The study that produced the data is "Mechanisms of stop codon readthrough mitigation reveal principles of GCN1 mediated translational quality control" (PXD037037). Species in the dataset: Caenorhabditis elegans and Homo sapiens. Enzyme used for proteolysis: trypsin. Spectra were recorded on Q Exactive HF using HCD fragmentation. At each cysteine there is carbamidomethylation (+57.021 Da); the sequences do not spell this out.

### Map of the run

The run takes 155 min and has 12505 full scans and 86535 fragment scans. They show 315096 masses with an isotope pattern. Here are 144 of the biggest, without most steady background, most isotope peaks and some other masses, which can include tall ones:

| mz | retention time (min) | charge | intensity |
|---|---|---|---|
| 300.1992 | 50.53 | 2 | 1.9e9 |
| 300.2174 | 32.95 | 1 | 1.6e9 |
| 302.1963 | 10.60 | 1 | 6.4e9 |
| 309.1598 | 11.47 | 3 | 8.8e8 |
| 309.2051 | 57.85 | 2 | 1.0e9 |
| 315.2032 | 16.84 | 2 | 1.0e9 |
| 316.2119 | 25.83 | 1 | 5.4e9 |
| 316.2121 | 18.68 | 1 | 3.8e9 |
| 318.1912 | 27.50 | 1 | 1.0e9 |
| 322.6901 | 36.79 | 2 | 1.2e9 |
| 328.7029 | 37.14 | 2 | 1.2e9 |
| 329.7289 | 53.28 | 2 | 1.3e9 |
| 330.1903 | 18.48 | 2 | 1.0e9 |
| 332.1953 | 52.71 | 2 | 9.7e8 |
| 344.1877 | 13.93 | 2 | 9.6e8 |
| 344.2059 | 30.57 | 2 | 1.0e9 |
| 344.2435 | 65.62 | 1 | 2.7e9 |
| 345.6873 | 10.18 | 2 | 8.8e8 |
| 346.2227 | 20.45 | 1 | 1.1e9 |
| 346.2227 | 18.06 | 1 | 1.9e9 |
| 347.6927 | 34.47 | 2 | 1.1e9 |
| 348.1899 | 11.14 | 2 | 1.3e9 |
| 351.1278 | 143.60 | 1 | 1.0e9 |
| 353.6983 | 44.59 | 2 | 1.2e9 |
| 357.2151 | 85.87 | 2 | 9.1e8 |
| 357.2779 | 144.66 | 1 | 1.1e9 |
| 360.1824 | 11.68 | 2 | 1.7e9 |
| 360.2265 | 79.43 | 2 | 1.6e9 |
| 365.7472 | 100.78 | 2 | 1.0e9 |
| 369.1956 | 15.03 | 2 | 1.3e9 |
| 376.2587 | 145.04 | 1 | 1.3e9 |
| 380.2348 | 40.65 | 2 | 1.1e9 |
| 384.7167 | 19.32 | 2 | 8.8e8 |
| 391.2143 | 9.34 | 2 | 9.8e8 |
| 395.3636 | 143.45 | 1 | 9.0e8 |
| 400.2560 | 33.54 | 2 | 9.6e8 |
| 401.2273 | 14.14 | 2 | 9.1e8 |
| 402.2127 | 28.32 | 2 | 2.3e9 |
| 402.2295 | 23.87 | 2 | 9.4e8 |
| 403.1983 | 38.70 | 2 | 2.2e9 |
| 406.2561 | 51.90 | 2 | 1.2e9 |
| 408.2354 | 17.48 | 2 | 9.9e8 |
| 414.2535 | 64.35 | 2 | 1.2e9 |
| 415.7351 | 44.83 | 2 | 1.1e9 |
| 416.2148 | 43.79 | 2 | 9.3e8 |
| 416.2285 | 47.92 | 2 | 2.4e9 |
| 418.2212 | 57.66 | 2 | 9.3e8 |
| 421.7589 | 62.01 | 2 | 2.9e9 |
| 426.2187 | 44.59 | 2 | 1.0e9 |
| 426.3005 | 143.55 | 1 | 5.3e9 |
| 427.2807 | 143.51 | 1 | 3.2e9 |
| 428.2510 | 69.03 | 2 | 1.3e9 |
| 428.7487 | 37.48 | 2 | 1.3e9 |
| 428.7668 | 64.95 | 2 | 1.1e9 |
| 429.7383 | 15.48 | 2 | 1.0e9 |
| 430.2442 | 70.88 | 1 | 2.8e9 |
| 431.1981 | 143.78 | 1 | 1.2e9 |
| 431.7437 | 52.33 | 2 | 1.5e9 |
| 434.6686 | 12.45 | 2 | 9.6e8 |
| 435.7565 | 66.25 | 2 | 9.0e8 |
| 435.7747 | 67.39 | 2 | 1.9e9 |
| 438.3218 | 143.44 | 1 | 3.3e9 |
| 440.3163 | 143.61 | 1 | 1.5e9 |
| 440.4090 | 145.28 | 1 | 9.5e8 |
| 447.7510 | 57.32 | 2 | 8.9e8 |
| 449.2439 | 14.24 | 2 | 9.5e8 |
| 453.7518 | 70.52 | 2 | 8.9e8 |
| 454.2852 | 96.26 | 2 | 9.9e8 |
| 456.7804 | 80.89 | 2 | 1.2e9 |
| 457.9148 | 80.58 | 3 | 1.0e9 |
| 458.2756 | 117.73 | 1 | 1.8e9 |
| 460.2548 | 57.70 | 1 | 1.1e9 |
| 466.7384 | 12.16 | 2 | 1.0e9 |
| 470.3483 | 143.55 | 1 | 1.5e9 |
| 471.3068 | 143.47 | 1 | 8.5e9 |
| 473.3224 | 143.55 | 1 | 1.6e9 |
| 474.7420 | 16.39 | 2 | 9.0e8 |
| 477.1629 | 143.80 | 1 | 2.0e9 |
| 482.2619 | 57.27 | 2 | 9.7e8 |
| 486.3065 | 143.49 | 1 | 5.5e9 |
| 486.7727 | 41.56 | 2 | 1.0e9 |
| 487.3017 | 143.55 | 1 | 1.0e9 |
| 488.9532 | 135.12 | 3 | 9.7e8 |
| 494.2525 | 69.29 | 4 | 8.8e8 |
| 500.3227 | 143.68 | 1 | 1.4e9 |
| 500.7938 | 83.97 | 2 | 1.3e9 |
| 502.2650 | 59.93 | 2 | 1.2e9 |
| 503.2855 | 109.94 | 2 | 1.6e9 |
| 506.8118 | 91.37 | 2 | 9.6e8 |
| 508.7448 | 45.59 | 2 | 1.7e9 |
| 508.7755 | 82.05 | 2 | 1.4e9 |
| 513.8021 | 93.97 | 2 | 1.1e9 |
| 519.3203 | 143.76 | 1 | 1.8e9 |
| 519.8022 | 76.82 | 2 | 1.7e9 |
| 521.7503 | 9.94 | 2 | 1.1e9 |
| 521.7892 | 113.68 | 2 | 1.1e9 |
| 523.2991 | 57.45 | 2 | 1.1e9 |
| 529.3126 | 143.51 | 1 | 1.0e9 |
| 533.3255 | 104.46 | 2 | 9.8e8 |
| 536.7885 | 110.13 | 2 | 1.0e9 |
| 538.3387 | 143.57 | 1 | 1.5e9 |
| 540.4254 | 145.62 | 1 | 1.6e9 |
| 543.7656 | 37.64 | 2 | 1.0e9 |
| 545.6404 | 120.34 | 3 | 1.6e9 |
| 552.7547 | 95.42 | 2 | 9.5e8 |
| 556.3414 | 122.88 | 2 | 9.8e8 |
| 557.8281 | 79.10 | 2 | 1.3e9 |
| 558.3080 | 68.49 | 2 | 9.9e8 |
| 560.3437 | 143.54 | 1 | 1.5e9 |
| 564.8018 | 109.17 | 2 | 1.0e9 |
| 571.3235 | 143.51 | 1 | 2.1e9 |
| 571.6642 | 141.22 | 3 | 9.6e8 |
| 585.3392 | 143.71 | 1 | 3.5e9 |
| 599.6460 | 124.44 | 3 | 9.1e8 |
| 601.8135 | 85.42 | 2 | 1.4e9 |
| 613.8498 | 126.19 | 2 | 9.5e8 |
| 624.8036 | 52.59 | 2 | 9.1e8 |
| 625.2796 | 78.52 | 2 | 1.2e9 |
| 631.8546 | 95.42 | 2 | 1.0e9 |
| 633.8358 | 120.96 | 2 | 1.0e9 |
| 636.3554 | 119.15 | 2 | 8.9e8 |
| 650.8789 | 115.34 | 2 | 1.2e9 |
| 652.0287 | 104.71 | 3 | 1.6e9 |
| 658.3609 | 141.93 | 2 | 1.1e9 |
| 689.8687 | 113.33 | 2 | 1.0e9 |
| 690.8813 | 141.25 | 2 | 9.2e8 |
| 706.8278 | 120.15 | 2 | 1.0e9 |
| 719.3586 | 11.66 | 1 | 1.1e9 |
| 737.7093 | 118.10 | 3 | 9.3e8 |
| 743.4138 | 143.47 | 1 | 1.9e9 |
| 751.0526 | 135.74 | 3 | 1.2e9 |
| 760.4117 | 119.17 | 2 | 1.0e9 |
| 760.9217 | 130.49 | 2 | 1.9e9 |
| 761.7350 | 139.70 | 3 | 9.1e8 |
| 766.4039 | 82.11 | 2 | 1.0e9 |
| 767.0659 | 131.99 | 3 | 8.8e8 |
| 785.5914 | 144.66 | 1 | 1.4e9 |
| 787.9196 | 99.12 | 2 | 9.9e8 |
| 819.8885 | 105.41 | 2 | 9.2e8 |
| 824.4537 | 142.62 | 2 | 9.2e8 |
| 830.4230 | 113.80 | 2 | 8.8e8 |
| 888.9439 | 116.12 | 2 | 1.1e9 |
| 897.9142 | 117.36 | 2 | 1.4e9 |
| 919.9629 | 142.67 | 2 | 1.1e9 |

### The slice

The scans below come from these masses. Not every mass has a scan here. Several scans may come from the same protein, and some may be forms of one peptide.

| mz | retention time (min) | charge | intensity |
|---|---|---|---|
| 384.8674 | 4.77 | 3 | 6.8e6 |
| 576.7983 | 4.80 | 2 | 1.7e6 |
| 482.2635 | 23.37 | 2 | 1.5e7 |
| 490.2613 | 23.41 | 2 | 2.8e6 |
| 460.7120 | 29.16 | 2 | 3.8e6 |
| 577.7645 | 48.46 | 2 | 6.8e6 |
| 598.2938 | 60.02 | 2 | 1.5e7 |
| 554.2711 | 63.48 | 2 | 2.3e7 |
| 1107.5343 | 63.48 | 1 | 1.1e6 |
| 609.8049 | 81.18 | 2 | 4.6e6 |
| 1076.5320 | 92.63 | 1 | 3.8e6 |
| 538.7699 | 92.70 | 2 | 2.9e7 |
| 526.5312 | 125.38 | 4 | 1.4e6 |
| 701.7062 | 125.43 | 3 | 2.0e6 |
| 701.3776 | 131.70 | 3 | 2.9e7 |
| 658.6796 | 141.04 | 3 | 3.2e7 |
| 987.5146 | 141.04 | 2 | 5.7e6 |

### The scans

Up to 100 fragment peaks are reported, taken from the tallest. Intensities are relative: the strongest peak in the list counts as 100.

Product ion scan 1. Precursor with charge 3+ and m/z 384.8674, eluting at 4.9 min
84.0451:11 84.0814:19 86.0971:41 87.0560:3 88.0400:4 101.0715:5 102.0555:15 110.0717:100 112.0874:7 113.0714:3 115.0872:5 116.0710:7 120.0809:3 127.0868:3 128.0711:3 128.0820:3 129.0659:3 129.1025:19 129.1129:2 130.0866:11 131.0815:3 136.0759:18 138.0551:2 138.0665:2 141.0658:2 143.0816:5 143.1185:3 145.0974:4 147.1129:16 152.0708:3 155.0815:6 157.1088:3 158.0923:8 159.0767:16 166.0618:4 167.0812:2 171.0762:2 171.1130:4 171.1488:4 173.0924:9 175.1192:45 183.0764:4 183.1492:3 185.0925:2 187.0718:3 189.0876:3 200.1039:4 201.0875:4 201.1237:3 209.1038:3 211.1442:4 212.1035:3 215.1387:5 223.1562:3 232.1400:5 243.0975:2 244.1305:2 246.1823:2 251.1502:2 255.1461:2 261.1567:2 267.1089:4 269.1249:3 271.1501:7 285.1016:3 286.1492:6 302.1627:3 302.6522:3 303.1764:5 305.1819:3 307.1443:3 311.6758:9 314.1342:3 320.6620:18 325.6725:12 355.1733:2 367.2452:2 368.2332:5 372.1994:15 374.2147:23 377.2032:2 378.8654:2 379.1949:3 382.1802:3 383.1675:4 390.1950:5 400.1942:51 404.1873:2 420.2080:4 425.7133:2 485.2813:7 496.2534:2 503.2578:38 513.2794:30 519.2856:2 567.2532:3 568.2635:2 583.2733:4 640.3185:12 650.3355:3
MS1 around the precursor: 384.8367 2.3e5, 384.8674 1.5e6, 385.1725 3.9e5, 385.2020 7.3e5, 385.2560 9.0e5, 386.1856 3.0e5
Best hit: RNEIHEAQR, probability 99%
Peaks accounted for: [(175.12, "y(1)"), (303.18, "y(2)"), (374.21, "y(3)"), (503.26, "y(4)"), (640.32, "y(5)"), (320.66, "y(5)++"), (377.20, "y(6)++"), (271.15, "b(2)"), (400.19, "b(3)"), (513.28, "b(4)"), (650.34, "b(5)"), (325.67, "b(5)++"), (390.20, "b(6)++"), (425.71, "b(7)++"), (157.11, "y(1)-H2O"), (158.09, "y(1)-NH3"), (286.15, "y(2)-NH3"), (382.18, "b(3)-H2O"), (383.17, "b(3)-NH3"), (496.25, "b(4)-NH3"), (129.11, "a(1)"), (372.20, "a(3)"), (485.28, "a(4)"), (378.87, "parent-H2O+++"), (379.19, "parent-NH3+++"), (173.09, "int(EA-CO)"), (183.08, "int(EA-H2O)"), (200.10, "int(AQ)"), (201.09, "int(EA)"), (223.16, "int(IH-CO)"), (251.15, "int(IH)"), (267.11, "int(HE)"), (84.05, "imm(E-H2O)"), (86.10, "imm(L/I)"), (87.06, "imm(N)"), (101.07, "imm(Q)"), (102.06, "imm(E)"), (110.07, "imm(H)"), (112.09, "imm(R-NH3)")]

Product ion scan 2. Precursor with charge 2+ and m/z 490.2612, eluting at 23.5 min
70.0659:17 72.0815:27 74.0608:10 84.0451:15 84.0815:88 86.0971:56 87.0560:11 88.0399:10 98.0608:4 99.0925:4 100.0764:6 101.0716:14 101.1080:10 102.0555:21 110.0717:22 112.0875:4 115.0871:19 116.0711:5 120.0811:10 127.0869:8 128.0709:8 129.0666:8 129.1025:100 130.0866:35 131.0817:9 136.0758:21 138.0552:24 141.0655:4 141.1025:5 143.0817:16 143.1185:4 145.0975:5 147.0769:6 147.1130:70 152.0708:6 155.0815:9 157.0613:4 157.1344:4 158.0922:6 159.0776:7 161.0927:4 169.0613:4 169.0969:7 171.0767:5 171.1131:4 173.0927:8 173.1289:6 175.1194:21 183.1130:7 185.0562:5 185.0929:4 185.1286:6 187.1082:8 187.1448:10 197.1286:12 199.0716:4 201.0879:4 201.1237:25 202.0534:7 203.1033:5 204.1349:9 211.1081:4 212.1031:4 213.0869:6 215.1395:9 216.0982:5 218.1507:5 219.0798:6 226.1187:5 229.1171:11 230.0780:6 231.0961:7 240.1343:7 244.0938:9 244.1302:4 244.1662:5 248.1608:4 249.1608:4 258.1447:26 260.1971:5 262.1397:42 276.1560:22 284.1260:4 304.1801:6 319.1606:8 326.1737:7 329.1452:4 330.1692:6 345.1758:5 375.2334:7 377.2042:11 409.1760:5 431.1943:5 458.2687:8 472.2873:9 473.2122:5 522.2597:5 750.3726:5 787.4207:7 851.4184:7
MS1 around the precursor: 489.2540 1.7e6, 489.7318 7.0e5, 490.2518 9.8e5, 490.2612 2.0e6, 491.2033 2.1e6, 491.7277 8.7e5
Best hit: KTEVLM(+15.99)DK, probability 99%
Peaks accounted for: [(147.11, "y(1)"), (262.14, "y(2)"), (409.18, "y(3)"), (522.26, "y(4)"), (750.37, "y(6)"), (851.42, "y(7)"), (129.10, "y(1)-H2O"), (130.09, "y(1)-NH3"), (244.13, "y(2)-H2O"), (345.18, "y(3)-CH4SO"), (787.42, "y(7)-CH4SO"), (101.11, "a(1)"), (330.17, "int(TEV)"), (72.08, "imm(V)"), (74.06, "imm(T)"), (84.05, "imm(E-H2O)"), (84.08, "imm(K-NH3)"), (86.10, "imm(L/I)"), (88.04, "imm(D)"), (102.06, "imm(E)")]

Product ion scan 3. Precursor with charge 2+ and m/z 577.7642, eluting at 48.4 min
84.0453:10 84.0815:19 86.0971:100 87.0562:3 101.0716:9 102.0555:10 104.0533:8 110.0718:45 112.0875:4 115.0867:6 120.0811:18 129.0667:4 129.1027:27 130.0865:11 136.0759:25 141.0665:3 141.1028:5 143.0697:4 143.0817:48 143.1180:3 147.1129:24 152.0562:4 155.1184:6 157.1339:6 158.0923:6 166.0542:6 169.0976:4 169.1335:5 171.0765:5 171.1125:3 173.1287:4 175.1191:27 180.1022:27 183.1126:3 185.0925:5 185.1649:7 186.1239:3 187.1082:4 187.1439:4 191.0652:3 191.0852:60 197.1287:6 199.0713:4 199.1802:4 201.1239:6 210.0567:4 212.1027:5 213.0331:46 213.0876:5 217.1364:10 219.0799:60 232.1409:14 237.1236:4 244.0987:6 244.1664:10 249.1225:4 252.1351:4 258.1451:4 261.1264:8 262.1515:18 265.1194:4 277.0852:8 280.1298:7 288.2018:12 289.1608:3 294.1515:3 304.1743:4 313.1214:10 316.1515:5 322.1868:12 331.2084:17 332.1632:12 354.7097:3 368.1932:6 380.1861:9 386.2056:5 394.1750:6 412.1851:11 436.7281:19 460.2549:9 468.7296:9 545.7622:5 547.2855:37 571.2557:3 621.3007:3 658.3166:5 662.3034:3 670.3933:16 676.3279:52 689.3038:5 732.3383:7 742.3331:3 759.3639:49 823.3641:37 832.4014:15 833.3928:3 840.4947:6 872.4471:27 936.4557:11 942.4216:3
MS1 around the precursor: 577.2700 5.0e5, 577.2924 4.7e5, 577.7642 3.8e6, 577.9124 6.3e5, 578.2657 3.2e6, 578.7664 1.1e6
Best hit: SMIM(+15.99)ESEVGR, probability 99%
Peaks accounted for: [(175.12, "y(1)"), (232.14, "y(2)"), (331.21, "y(3)"), (460.25, "y(4)"), (547.29, "y(5)"), (676.33, "y(6)"), (823.36, "y(7)"), (412.19, "y(7)++"), (936.46, "y(8)"), (468.73, "y(8)++"), (219.08, "b(2)"), (332.16, "b(3)"), (158.09, "y(1)-NH3"), (658.32, "y(6)-H2O"), (759.36, "y(7)-CH4SO"), (380.19, "y(7)-CH4SO++"), (872.45, "y(8)-CH4SO"), (436.73, "y(8)-CH4SO++"), (191.09, "a(2)"), (545.76, "parent-CH4SO++"), (316.15, "int(SEV)"), (84.05, "imm(E-H2O)"), (86.10, "imm(L/I)"), (102.06, "imm(E)"), (104.05, "imm(M)"), (112.09, "imm(R-NH3)")]

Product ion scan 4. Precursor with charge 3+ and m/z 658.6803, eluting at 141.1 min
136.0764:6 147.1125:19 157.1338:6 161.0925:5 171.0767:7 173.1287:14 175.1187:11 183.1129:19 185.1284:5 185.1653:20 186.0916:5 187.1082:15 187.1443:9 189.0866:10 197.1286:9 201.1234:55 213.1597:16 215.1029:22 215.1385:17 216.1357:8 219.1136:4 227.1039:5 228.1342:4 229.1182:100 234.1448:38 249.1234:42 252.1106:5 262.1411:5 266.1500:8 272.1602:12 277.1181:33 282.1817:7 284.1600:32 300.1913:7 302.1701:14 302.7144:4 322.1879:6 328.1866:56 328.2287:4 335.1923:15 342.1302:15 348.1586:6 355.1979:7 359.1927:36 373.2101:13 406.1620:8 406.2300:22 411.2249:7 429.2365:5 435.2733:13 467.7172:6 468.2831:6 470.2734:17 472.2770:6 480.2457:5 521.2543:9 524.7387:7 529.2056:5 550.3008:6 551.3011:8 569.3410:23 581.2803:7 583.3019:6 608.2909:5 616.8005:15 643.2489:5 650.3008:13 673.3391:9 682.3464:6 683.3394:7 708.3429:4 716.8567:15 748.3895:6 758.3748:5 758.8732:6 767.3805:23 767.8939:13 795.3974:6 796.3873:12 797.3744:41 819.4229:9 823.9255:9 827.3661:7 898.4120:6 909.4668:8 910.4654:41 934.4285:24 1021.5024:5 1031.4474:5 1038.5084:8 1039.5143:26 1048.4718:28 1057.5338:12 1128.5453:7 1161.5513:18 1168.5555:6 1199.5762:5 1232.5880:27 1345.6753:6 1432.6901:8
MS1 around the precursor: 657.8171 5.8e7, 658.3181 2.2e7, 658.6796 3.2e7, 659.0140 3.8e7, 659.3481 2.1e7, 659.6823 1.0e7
Best hit: IDVLTSIALNHFEDATSK, probability 99%
Peaks accounted for: [(147.11, "y(1)"), (234.14, "y(2)"), (335.19, "y(3)"), (406.23, "y(4)"), (521.25, "y(5)"), (650.30, "y(6)"), (797.37, "y(7)"), (934.43, "y(8)"), (467.72, "y(8)++"), (1048.47, "y(9)"), (524.74, "y(9)++"), (1161.55, "y(10)"), (581.28, "y(10)++"), (1232.59, "y(11)"), (616.80, "y(11)++"), (1345.68, "y(12)"), (673.34, "y(12)++"), (716.86, "y(13)++"), (767.38, "y(14)++"), (823.93, "y(15)++"), (229.12, "b(2)"), (328.19, "b(3)"), (216.14, "y(2)-H2O"), (1031.45, "y(9)-NH3"), (608.29, "y(11)-NH3++"), (708.34, "y(13)-NH3++"), (758.37, "y(14)-H2O++"), (758.87, "y(14)-NH3++"), (201.12, "a(2)"), (300.19, "a(3)"), (157.13, "int(IA-CO)"), (161.09, "int(TS-CO)"), (171.08, "int(TS-H2O)"), (185.13, "int(IA)"), (185.17, "int(VL-CO)"), (187.11, "int(DV-CO)"), (187.14, "int(LT-CO)"), (189.09, "int(TS)"), (197.13, "int(LT-H2O)"), (213.16, "int(VL)"), (215.10, "int(DV)"), (215.14, "int(LT)"), (228.13, "int(LN)"), (249.12, "int(FE-CO)"), (252.11, "int(NH)"), (272.16, "int(SIA)"), (277.12, "int(FE)"), (284.16, "int(LTS-H2O)"), (302.17, "int(LTS)"), (373.21, "int(TSIA)"), (429.24, "int(DVLT)"), (529.21, "int(HFED)")]

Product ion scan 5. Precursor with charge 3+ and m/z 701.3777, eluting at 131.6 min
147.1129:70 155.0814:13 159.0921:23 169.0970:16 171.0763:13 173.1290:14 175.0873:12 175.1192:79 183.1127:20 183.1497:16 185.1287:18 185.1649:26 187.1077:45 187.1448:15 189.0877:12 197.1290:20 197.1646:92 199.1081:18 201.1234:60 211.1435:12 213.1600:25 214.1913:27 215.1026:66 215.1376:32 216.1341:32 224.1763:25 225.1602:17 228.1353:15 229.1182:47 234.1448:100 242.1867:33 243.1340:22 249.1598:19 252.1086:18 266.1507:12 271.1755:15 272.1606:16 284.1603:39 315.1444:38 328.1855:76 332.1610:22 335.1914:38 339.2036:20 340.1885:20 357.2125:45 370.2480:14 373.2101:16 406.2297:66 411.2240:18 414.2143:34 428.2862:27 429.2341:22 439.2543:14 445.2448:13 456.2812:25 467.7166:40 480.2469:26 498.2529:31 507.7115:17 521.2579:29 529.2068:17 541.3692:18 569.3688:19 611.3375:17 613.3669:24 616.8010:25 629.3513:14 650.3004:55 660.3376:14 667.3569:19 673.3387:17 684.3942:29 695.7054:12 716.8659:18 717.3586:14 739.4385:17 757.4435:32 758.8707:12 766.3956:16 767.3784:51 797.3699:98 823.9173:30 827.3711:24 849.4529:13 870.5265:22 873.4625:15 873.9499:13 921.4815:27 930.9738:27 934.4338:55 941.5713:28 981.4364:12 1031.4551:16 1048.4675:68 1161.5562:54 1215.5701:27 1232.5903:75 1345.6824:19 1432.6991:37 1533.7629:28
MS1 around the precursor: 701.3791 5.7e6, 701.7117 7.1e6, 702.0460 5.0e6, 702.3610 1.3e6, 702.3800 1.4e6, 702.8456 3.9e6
Relative to scan 4, the neutral mass is about 128.09 Da heavier. Recurring here: that scan's y(10), y(11), y(11)++, y(12), y(12)++, y(13)++, y(14)++ and y(15)++. Shifted by that mass: that scan's b(2) to 357.21 (b(3) here), b(3) to 456.28 (b(4) here).
Best hit: KIDVLTSIALNHFEDATSK, probability 99%
Peaks accounted for: [(147.11, "y(1)"), (234.14, "y(2)"), (335.19, "y(3)"), (406.23, "y(4)"), (521.26, "y(5)"), (650.30, "y(6)"), (797.37, "y(7)"), (934.43, "y(8)"), (467.72, "y(8)++"), (1048.47, "y(9)"), (1161.56, "y(10)"), (1232.59, "y(11)"), (616.80, "y(11)++"), (1345.68, "y(12)"), (673.34, "y(12)++"), (1432.70, "y(13)"), (716.87, "y(13)++"), (1533.76, "y(14)"), (767.38, "y(14)++"), (823.92, "y(15)++"), (873.46, "y(16)++"), (930.97, "y(17)++"), (242.19, "b(2)"), (357.21, "b(3)"), (456.28, "b(4)"), (569.37, "b(5)"), (757.44, "b(7)"), (870.53, "b(8)"), (941.57, "b(9)"), (216.13, "y(2)-H2O"), (159.09, "y(3)-H2O++"), (1031.46, "y(9)-NH3"), (1215.57, "y(11)-NH3"), (758.87, "y(14)-NH3++"), (224.18, "b(2)-H2O"), (225.16, "b(2)-NH3"), (339.20, "b(3)-H2O"), (340.19, "b(3)-NH3"), (439.25, "b(4)-NH3"), (739.44, "b(7)-H2O"), (214.19, "a(2)"), (428.29, "a(4)"), (541.37, "a(5)"), (695.71, "parent-NH3+++"), (171.08, "int(TS-H2O)"), (173.13, "int(SI-CO)"), (183.11, "int(SI-H2O)"), (185.13, "int(IA)"), (185.16, "int(VL-CO)"), (187.11, "int(DV-CO)"), (187.14, "int(LT-CO)"), (189.09, "int(TS)"), (197.13, "int(LT-H2O)"), (201.12, "int(SI)"), (213.16, "int(VL)"), (215.10, "int(DV)"), (215.14, "int(LT)"), (228.14, "int(LN)"), (229.12, "int(ID)"), (252.11, "int(NH)"), (272.16, "int(SIA)"), (328.19, "int(IDV)"), (373.21, "int(TSIA)"), (429.23, "int(DVLT)"), (529.21, "int(HFED)")]

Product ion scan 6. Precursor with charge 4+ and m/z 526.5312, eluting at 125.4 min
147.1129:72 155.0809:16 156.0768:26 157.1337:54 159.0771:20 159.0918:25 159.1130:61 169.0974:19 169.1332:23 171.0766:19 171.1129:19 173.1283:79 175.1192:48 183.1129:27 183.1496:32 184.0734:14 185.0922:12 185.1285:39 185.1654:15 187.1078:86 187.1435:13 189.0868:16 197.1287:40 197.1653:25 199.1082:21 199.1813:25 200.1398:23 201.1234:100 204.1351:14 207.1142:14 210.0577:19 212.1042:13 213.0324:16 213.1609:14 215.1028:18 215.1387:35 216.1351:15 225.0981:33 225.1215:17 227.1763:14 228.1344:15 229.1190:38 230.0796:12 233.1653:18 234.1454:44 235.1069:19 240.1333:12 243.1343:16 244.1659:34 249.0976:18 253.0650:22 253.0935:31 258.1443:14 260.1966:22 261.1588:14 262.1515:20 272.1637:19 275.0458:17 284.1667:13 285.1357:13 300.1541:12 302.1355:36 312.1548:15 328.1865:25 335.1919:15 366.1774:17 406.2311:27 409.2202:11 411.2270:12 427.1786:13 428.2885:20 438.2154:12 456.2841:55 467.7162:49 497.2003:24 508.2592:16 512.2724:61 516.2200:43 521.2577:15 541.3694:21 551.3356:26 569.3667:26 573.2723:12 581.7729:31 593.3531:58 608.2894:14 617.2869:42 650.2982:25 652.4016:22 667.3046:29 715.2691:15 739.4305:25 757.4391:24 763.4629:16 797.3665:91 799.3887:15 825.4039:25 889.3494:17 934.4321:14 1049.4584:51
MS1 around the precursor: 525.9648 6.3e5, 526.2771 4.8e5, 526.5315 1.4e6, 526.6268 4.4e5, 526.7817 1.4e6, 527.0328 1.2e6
Against scan 5, the neutral mass is about 0.98 Da heavier. Recurring here: that scan's y(2), y(3), y(4), y(5), y(6), y(7), y(8) and y(8)++. Shifted by that mass, divided by the ion's charge: that scan's y(9) to 1049.46, y(11)++ to 617.29.
Best hit: KIDVLTSIALN(+0.98)HFEDATSK, probability 99%
Peaks accounted for: [(147.11, "y(1)"), (234.15, "y(2)"), (335.19, "y(3)"), (406.23, "y(4)"), (521.26, "y(5)"), (650.30, "y(6)"), (797.37, "y(7)"), (934.43, "y(8)"), (467.72, "y(8)++"), (1049.46, "y(9)"), (581.77, "y(10)++"), (617.29, "y(11)++"), (456.28, "b(4)"), (569.37, "b(5)"), (757.44, "b(7)"), (216.14, "y(2)-H2O"), (159.09, "y(3)-H2O++"), (516.22, "y(9)-H2O++"), (608.29, "y(11)-H2O++"), (652.40, "b(6)-H2O"), (739.43, "b(7)-H2O"), (428.29, "a(4)"), (541.37, "a(5)"), (300.15, "int(ALN(+0.98))"), (328.19, "int(IDV)"), (366.18, "int(LN(+0.98)H)")]

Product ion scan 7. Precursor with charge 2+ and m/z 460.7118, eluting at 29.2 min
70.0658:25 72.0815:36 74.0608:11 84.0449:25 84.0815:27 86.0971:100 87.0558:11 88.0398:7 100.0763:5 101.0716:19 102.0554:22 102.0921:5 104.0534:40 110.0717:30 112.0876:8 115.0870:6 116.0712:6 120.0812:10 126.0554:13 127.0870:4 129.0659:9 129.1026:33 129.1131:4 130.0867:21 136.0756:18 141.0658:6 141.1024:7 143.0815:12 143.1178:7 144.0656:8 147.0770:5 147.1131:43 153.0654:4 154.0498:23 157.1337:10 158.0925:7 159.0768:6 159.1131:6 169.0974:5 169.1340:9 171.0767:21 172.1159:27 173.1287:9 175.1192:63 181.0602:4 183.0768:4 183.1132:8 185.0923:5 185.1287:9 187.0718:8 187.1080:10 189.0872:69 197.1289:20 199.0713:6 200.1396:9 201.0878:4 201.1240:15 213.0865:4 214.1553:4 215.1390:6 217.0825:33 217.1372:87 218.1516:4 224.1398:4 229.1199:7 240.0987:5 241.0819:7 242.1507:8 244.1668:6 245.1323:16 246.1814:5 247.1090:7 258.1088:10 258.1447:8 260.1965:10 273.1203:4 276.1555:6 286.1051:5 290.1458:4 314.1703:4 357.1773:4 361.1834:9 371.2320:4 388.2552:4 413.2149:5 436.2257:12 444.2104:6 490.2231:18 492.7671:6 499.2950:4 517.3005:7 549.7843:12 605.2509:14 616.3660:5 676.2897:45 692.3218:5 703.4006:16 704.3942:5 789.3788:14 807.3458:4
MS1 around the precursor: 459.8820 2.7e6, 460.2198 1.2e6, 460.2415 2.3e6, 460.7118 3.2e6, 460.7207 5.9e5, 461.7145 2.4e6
Best hit: MLADEADR, probability 99%
Peaks accounted for: [(175.12, "y(1)"), (290.15, "y(2)"), (361.18, "y(3)"), (490.22, "y(4)"), (605.25, "y(5)"), (676.29, "y(6)"), (789.38, "y(7)"), (245.13, "b(2)"), (158.09, "y(1)-NH3"), (273.12, "y(2)-NH3"), (217.14, "a(2)"), (84.04, "imm(E-H2O)"), (86.10, "imm(L/I)"), (88.04, "imm(D)"), (102.06, "imm(E)"), (104.05, "imm(M)"), (112.09, "imm(R-NH3)"), (129.11, "imm(R)")]

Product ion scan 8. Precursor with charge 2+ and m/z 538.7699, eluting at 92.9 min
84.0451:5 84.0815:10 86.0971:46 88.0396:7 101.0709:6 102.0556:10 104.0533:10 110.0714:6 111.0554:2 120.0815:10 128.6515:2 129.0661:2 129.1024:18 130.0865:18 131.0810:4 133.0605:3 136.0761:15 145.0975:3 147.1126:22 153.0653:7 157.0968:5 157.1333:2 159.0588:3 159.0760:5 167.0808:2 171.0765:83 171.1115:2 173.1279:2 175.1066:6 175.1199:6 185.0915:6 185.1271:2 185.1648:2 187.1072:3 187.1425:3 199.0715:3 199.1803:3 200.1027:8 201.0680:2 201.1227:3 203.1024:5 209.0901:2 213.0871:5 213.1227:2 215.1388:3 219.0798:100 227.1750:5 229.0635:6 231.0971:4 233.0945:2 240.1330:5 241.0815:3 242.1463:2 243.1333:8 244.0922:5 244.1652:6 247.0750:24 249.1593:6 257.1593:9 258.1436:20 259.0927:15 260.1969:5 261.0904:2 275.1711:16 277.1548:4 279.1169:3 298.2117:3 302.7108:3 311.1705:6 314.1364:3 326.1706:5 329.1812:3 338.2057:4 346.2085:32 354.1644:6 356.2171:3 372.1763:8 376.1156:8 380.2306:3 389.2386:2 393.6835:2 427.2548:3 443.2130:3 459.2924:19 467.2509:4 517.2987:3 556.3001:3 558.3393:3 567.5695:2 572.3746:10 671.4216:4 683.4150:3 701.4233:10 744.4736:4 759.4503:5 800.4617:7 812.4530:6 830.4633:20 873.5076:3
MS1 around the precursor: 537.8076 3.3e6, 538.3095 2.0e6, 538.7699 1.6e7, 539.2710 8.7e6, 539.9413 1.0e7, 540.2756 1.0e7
Best hit: DMEELLAQK, probability 99%
Peaks accounted for: [(147.11, "y(1)"), (275.17, "y(2)"), (346.21, "y(3)"), (459.29, "y(4)"), (572.37, "y(5)"), (701.42, "y(6)"), (830.46, "y(7)"), (247.08, "b(2)"), (376.12, "b(3)"), (129.10, "y(1)-H2O"), (130.09, "y(1)-NH3"), (257.16, "y(2)-H2O"), (258.14, "y(2)-NH3"), (329.18, "y(3)-NH3"), (683.42, "y(6)-H2O"), (812.45, "y(7)-H2O"), (229.06, "b(2)-H2O"), (88.04, "a(1)"), (219.08, "a(2)"), (157.13, "int(LA-CO)"), (185.13, "int(LA)"), (199.18, "int(LL-CO)"), (200.10, "int(AQ)"), (215.14, "int(EL-CO)"), (227.18, "int(LL)"), (231.10, "int(EE-CO)"), (233.09, "int(ME-CO)"), (241.08, "int(EE-H2O)"), (243.13, "int(EL)"), (259.09, "int(EE)"), (261.09, "int(ME)"), (298.21, "int(LLA)"), (338.21, "int(ELL-H2O)"), (354.16, "int(EEL-H2O)"), (356.22, "int(ELL)"), (372.18, "int(EEL)"), (427.25, "int(ELLA)"), (84.05, "imm(E-H2O)"), (84.08, "imm(K-NH3)"), (86.10, "imm(L/I)"), (101.07, "imm(Q)"), (102.06, "imm(E)"), (104.05, "imm(M)")]

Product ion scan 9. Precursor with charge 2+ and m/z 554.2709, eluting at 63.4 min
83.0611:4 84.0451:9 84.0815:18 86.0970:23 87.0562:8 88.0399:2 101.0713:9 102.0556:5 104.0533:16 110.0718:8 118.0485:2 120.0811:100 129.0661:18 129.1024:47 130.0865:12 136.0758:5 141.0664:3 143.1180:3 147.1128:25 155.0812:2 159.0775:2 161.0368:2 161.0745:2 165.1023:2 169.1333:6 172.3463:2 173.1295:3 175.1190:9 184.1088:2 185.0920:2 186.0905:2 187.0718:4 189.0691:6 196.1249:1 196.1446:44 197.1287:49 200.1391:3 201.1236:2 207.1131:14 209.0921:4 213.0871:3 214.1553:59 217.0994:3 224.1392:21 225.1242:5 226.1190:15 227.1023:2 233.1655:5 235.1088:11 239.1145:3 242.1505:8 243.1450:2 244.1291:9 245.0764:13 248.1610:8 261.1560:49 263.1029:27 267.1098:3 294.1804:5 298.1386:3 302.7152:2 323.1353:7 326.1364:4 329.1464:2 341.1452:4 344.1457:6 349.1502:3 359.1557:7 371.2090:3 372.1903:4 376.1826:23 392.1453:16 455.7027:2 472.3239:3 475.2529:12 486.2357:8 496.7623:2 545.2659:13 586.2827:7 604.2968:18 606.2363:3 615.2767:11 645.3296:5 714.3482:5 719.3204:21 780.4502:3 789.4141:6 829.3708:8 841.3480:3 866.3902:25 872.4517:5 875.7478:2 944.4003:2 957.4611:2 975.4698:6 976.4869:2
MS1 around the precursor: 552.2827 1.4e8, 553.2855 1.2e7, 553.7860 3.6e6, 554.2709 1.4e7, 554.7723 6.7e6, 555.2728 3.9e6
Best hit: QIFDEVDNK, probability 99%
Peaks accounted for: [(147.11, "y(1)"), (261.16, "y(2)"), (376.18, "y(3)"), (475.25, "y(4)"), (604.30, "y(5)"), (719.32, "y(6)"), (866.39, "y(7)"), (242.15, "b(2)"), (129.10, "y(1)-H2O"), (130.09, "y(1)-NH3"), (243.15, "y(2)-H2O"), (244.13, "y(2)-NH3"), (359.16, "y(3)-NH3"), (586.28, "y(5)-H2O"), (224.14, "b(2)-H2O"), (225.12, "b(2)-NH3"), (371.21, "b(3)-H2O"), (372.19, "b(3)-NH3"), (486.24, "b(4)-H2O"), (615.28, "b(5)-H2O"), (714.35, "b(6)-H2O"), (829.37, "b(7)-H2O"), (944.40, "b(8)-NH3"), (101.07, "a(1)"), (214.16, "a(2)"), (545.27, "parent-H2O++"), (235.11, "int(FD-CO)"), (245.08, "int(DE)"), (263.10, "int(FD)"), (326.14, "int(DEV-H2O)"), (329.15, "int(VDN)"), (344.15, "int(DEV)"), (392.15, "int(FDE)"), (84.05, "imm(E-H2O)"), (84.08, "imm(K-NH3)"), (86.10, "imm(L/I)"), (87.06, "imm(N)"), (88.04, "imm(D)"), (102.06, "imm(E)"), (120.08, "imm(F)")]

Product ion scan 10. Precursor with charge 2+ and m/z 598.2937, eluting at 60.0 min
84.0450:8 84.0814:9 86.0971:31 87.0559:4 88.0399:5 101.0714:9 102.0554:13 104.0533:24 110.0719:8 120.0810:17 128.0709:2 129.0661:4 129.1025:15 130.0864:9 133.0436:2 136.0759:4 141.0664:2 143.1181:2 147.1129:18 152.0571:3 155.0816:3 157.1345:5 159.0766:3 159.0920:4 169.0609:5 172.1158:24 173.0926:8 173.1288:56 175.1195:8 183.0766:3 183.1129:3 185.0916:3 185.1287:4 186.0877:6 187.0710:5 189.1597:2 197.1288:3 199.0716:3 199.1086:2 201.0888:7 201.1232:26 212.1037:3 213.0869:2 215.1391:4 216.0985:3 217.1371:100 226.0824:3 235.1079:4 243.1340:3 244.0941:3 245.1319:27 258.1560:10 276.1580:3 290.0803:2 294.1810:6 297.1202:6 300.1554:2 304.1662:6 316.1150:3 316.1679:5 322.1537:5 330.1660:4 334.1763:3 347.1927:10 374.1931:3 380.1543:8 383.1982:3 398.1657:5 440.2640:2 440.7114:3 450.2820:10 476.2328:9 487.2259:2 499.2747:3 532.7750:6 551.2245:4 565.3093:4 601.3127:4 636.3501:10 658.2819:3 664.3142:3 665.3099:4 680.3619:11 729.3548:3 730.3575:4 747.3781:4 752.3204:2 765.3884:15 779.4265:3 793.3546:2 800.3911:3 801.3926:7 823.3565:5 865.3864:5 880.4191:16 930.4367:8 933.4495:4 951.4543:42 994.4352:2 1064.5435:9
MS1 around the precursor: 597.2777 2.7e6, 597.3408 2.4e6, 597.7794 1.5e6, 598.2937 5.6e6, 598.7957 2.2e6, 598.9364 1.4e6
Against scan 7, this peptide measures about 275.16 Da heavier. Recurring here: scan 7's b(2). Shifted by that mass: scan 7's y(1) to 450.28 (y(3) here), y(2) to 565.31 (y(4) here), y(3) to 636.35 (y(5) here), y(4) to 765.39 (y(6) here), y(5) to 880.42 (y(7) here).
Best hit: MLADEADRFK, probability 99%
Peaks accounted for: [(147.11, "y(1)"), (294.18, "y(2)"), (450.28, "y(3)"), (565.31, "y(4)"), (636.35, "y(5)"), (765.39, "y(6)"), (383.20, "y(6)++"), (880.42, "y(7)"), (440.71, "y(7)++"), (951.45, "y(8)"), (476.23, "y(8)++"), (1064.54, "y(9)"), (532.78, "y(9)++"), (245.13, "b(2)"), (316.17, "b(3)"), (129.10, "y(1)-H2O"), (130.09, "y(1)-NH3"), (747.38, "y(6)-H2O"), (374.19, "y(6)-H2O++"), (933.45, "y(8)-H2O"), (217.14, "a(2)"), (157.13, "int(LA-CO)"), (159.08, "int(AD-CO)"), (173.09, "int(EA-CO)"), (183.08, "int(EA-H2O)"), (185.13, "int(LA)"), (187.07, "int(AD)"), (201.09, "int(EA)"), (300.16, "int(LAD)"), (316.12, "int(ADE)"), (84.05, "imm(E-H2O)"), (84.08, "imm(K-NH3)"), (86.10, "imm(L/I)"), (88.04, "imm(D)"), (102.06, "imm(E)"), (104.05, "imm(M)"), (120.08, "imm(F)")]

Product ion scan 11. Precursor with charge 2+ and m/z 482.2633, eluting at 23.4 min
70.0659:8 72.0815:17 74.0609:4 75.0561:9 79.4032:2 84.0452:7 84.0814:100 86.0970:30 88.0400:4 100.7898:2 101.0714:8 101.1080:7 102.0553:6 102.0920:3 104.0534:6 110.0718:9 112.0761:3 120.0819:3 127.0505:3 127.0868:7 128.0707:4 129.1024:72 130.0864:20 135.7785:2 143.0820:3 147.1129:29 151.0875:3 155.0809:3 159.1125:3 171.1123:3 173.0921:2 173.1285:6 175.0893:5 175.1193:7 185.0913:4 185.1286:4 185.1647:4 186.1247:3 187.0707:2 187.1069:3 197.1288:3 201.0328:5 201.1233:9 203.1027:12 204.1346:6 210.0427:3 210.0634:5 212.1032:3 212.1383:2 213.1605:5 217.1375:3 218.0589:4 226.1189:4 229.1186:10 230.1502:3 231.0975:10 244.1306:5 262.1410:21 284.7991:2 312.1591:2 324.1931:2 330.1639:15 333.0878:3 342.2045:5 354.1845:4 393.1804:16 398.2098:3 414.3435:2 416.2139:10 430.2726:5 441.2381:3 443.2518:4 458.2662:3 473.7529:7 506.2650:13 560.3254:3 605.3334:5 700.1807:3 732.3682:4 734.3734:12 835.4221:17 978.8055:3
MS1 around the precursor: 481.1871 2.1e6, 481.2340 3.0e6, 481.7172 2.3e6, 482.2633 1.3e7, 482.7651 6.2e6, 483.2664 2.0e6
Compared with scan 2, the neutral mass is about 16.00 Da lighter. Shared peaks include that scan's y(1) and y(2). Moved by the same mass: scan 2's y(3) to 393.18, y(4) to 506.27, y(6) to 734.37, y(7) to 835.42.
Best hit: KTEVLMDK, probability 99%
Peaks accounted for: [(147.11, "y(1)"), (262.14, "y(2)"), (393.18, "y(3)"), (506.27, "y(4)"), (605.33, "y(5)"), (734.37, "y(6)"), (835.42, "y(7)"), (230.15, "b(2)"), (458.27, "b(4)"), (129.10, "y(1)-H2O"), (130.09, "y(1)-NH3"), (244.13, "y(2)-H2O"), (212.14, "b(2)-H2O"), (441.24, "b(4)-NH3"), (101.11, "a(1)"), (473.75, "parent-NH3++"), (324.19, "int(EVL-H2O)"), (330.16, "int(TEV)"), (342.20, "int(EVL)"), (443.25, "int(TEVL)"), (72.08, "imm(V)"), (74.06, "imm(T)"), (84.05, "imm(E-H2O)"), (84.08, "imm(K-NH3)"), (86.10, "imm(L/I)"), (88.04, "imm(D)"), (102.06, "imm(E)"), (104.05, "imm(M)")]

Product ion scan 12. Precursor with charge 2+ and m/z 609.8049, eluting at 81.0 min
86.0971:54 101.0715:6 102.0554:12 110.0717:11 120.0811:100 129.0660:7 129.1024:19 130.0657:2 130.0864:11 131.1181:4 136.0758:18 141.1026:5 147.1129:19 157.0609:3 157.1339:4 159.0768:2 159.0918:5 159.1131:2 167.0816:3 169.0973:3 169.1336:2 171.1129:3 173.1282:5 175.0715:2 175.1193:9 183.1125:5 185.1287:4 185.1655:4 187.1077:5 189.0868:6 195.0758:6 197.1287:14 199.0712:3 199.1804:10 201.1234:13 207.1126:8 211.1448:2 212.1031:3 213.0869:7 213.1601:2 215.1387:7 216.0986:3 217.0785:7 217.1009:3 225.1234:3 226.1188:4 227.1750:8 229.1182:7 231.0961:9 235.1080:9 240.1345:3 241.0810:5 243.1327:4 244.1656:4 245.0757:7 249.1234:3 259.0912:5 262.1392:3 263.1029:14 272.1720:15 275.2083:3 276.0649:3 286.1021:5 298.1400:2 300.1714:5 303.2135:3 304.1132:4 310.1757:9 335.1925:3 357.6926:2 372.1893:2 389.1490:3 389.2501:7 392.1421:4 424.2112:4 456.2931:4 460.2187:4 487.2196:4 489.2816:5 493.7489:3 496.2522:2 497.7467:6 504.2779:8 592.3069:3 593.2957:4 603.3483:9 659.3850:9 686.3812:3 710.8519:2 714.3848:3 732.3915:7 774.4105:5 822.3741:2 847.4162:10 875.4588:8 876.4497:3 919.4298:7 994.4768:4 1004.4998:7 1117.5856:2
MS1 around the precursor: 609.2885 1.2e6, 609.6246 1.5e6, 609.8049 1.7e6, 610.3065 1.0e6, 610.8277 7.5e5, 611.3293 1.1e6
Best hit: (-17.03)-QIFDEVDNKK, probability 99%
Peaks accounted for: [(147.11, "y(1)"), (275.21, "y(2)"), (389.25, "y(3)"), (504.28, "y(4)"), (603.35, "y(5)"), (732.39, "y(6)"), (847.42, "y(7)"), (424.21, "y(7)++"), (994.48, "y(8)"), (497.75, "y(8)++"), (225.12, "b(2)"), (372.19, "b(3)"), (487.22, "b(4)"), (129.10, "y(1)-H2O"), (130.09, "y(1)-NH3"), (714.38, "y(6)-H2O"), (357.69, "y(6)-H2O++"), (207.11, "b(2)-H2O"), (197.13, "a(2)"), (392.14, "int(FDE)"), (86.10, "imm(L/I)"), (101.07, "imm(Q)"), (102.06, "imm(E)"), (120.08, "imm(F)")]

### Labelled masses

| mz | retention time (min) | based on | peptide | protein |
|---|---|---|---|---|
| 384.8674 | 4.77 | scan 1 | RNEIHEAQR | Protein containing ALS2cr12 (ALS2CR12) signature (Q22882) |
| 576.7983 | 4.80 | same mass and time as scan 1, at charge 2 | RNEIHEAQR | Protein containing ALS2cr12 (ALS2CR12) signature (Q22882) |
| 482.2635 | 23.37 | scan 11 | KTEVLMDK | Protein containing ALS2cr12 (ALS2CR12) signature (Q22882) |
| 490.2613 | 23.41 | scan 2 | KTEVLM(+15.99)DK | Protein containing ALS2cr12 (ALS2CR12) signature (Q22882) |
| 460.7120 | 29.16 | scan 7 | MLADEADR | Protein containing ALS2cr12 (ALS2CR12) signature (Q22882) |
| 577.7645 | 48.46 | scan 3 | SMIM(+15.99)ESEVGR | Protein containing ALS2cr12 (ALS2CR12) signature (Q22882) |
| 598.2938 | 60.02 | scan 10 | MLADEADRFK | Protein containing ALS2cr12 (ALS2CR12) signature (Q22882) |
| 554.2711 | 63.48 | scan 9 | QIFDEVDNK | Protein containing ALS2cr12 (ALS2CR12) signature (Q22882) |
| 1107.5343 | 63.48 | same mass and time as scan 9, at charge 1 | QIFDEVDNK | Protein containing ALS2cr12 (ALS2CR12) signature (Q22882) |
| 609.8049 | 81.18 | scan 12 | (-17.03)-QIFDEVDNKK | Protein containing ALS2cr12 (ALS2CR12) signature (Q22882) |
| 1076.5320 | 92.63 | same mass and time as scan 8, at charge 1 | DMEELLAQK | Protein containing ALS2cr12 (ALS2CR12) signature (Q22882) |
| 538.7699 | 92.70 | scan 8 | DMEELLAQK | Protein containing ALS2cr12 (ALS2CR12) signature (Q22882) |
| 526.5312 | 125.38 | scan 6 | KIDVLTSIALN(+0.98)HFEDATSK | Protein containing ALS2cr12 (ALS2CR12) signature (Q22882) |
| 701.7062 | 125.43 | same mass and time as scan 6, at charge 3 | KIDVLTSIALN(+0.98)HFEDATSK | Protein containing ALS2cr12 (ALS2CR12) signature (Q22882) |
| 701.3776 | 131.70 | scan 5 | KIDVLTSIALNHFEDATSK | Protein containing ALS2cr12 (ALS2CR12) signature (Q22882) |
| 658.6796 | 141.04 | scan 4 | IDVLTSIALNHFEDATSK | Protein containing ALS2cr12 (ALS2CR12) signature (Q22882) |
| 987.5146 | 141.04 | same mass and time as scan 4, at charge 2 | IDVLTSIALNHFEDATSK | Protein containing ALS2cr12 (ALS2CR12) signature (Q22882) |

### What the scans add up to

- Scans 1, 2, 3, 4, 5, 6, 7, 8, 9, 10, 11 and 12: 10 peptides of Protein containing ALS2cr12 (ALS2CR12) signature (B0507.8, Q22882). These scans cover residues 49-58, 93-111 and 130-175 of its 396 residues.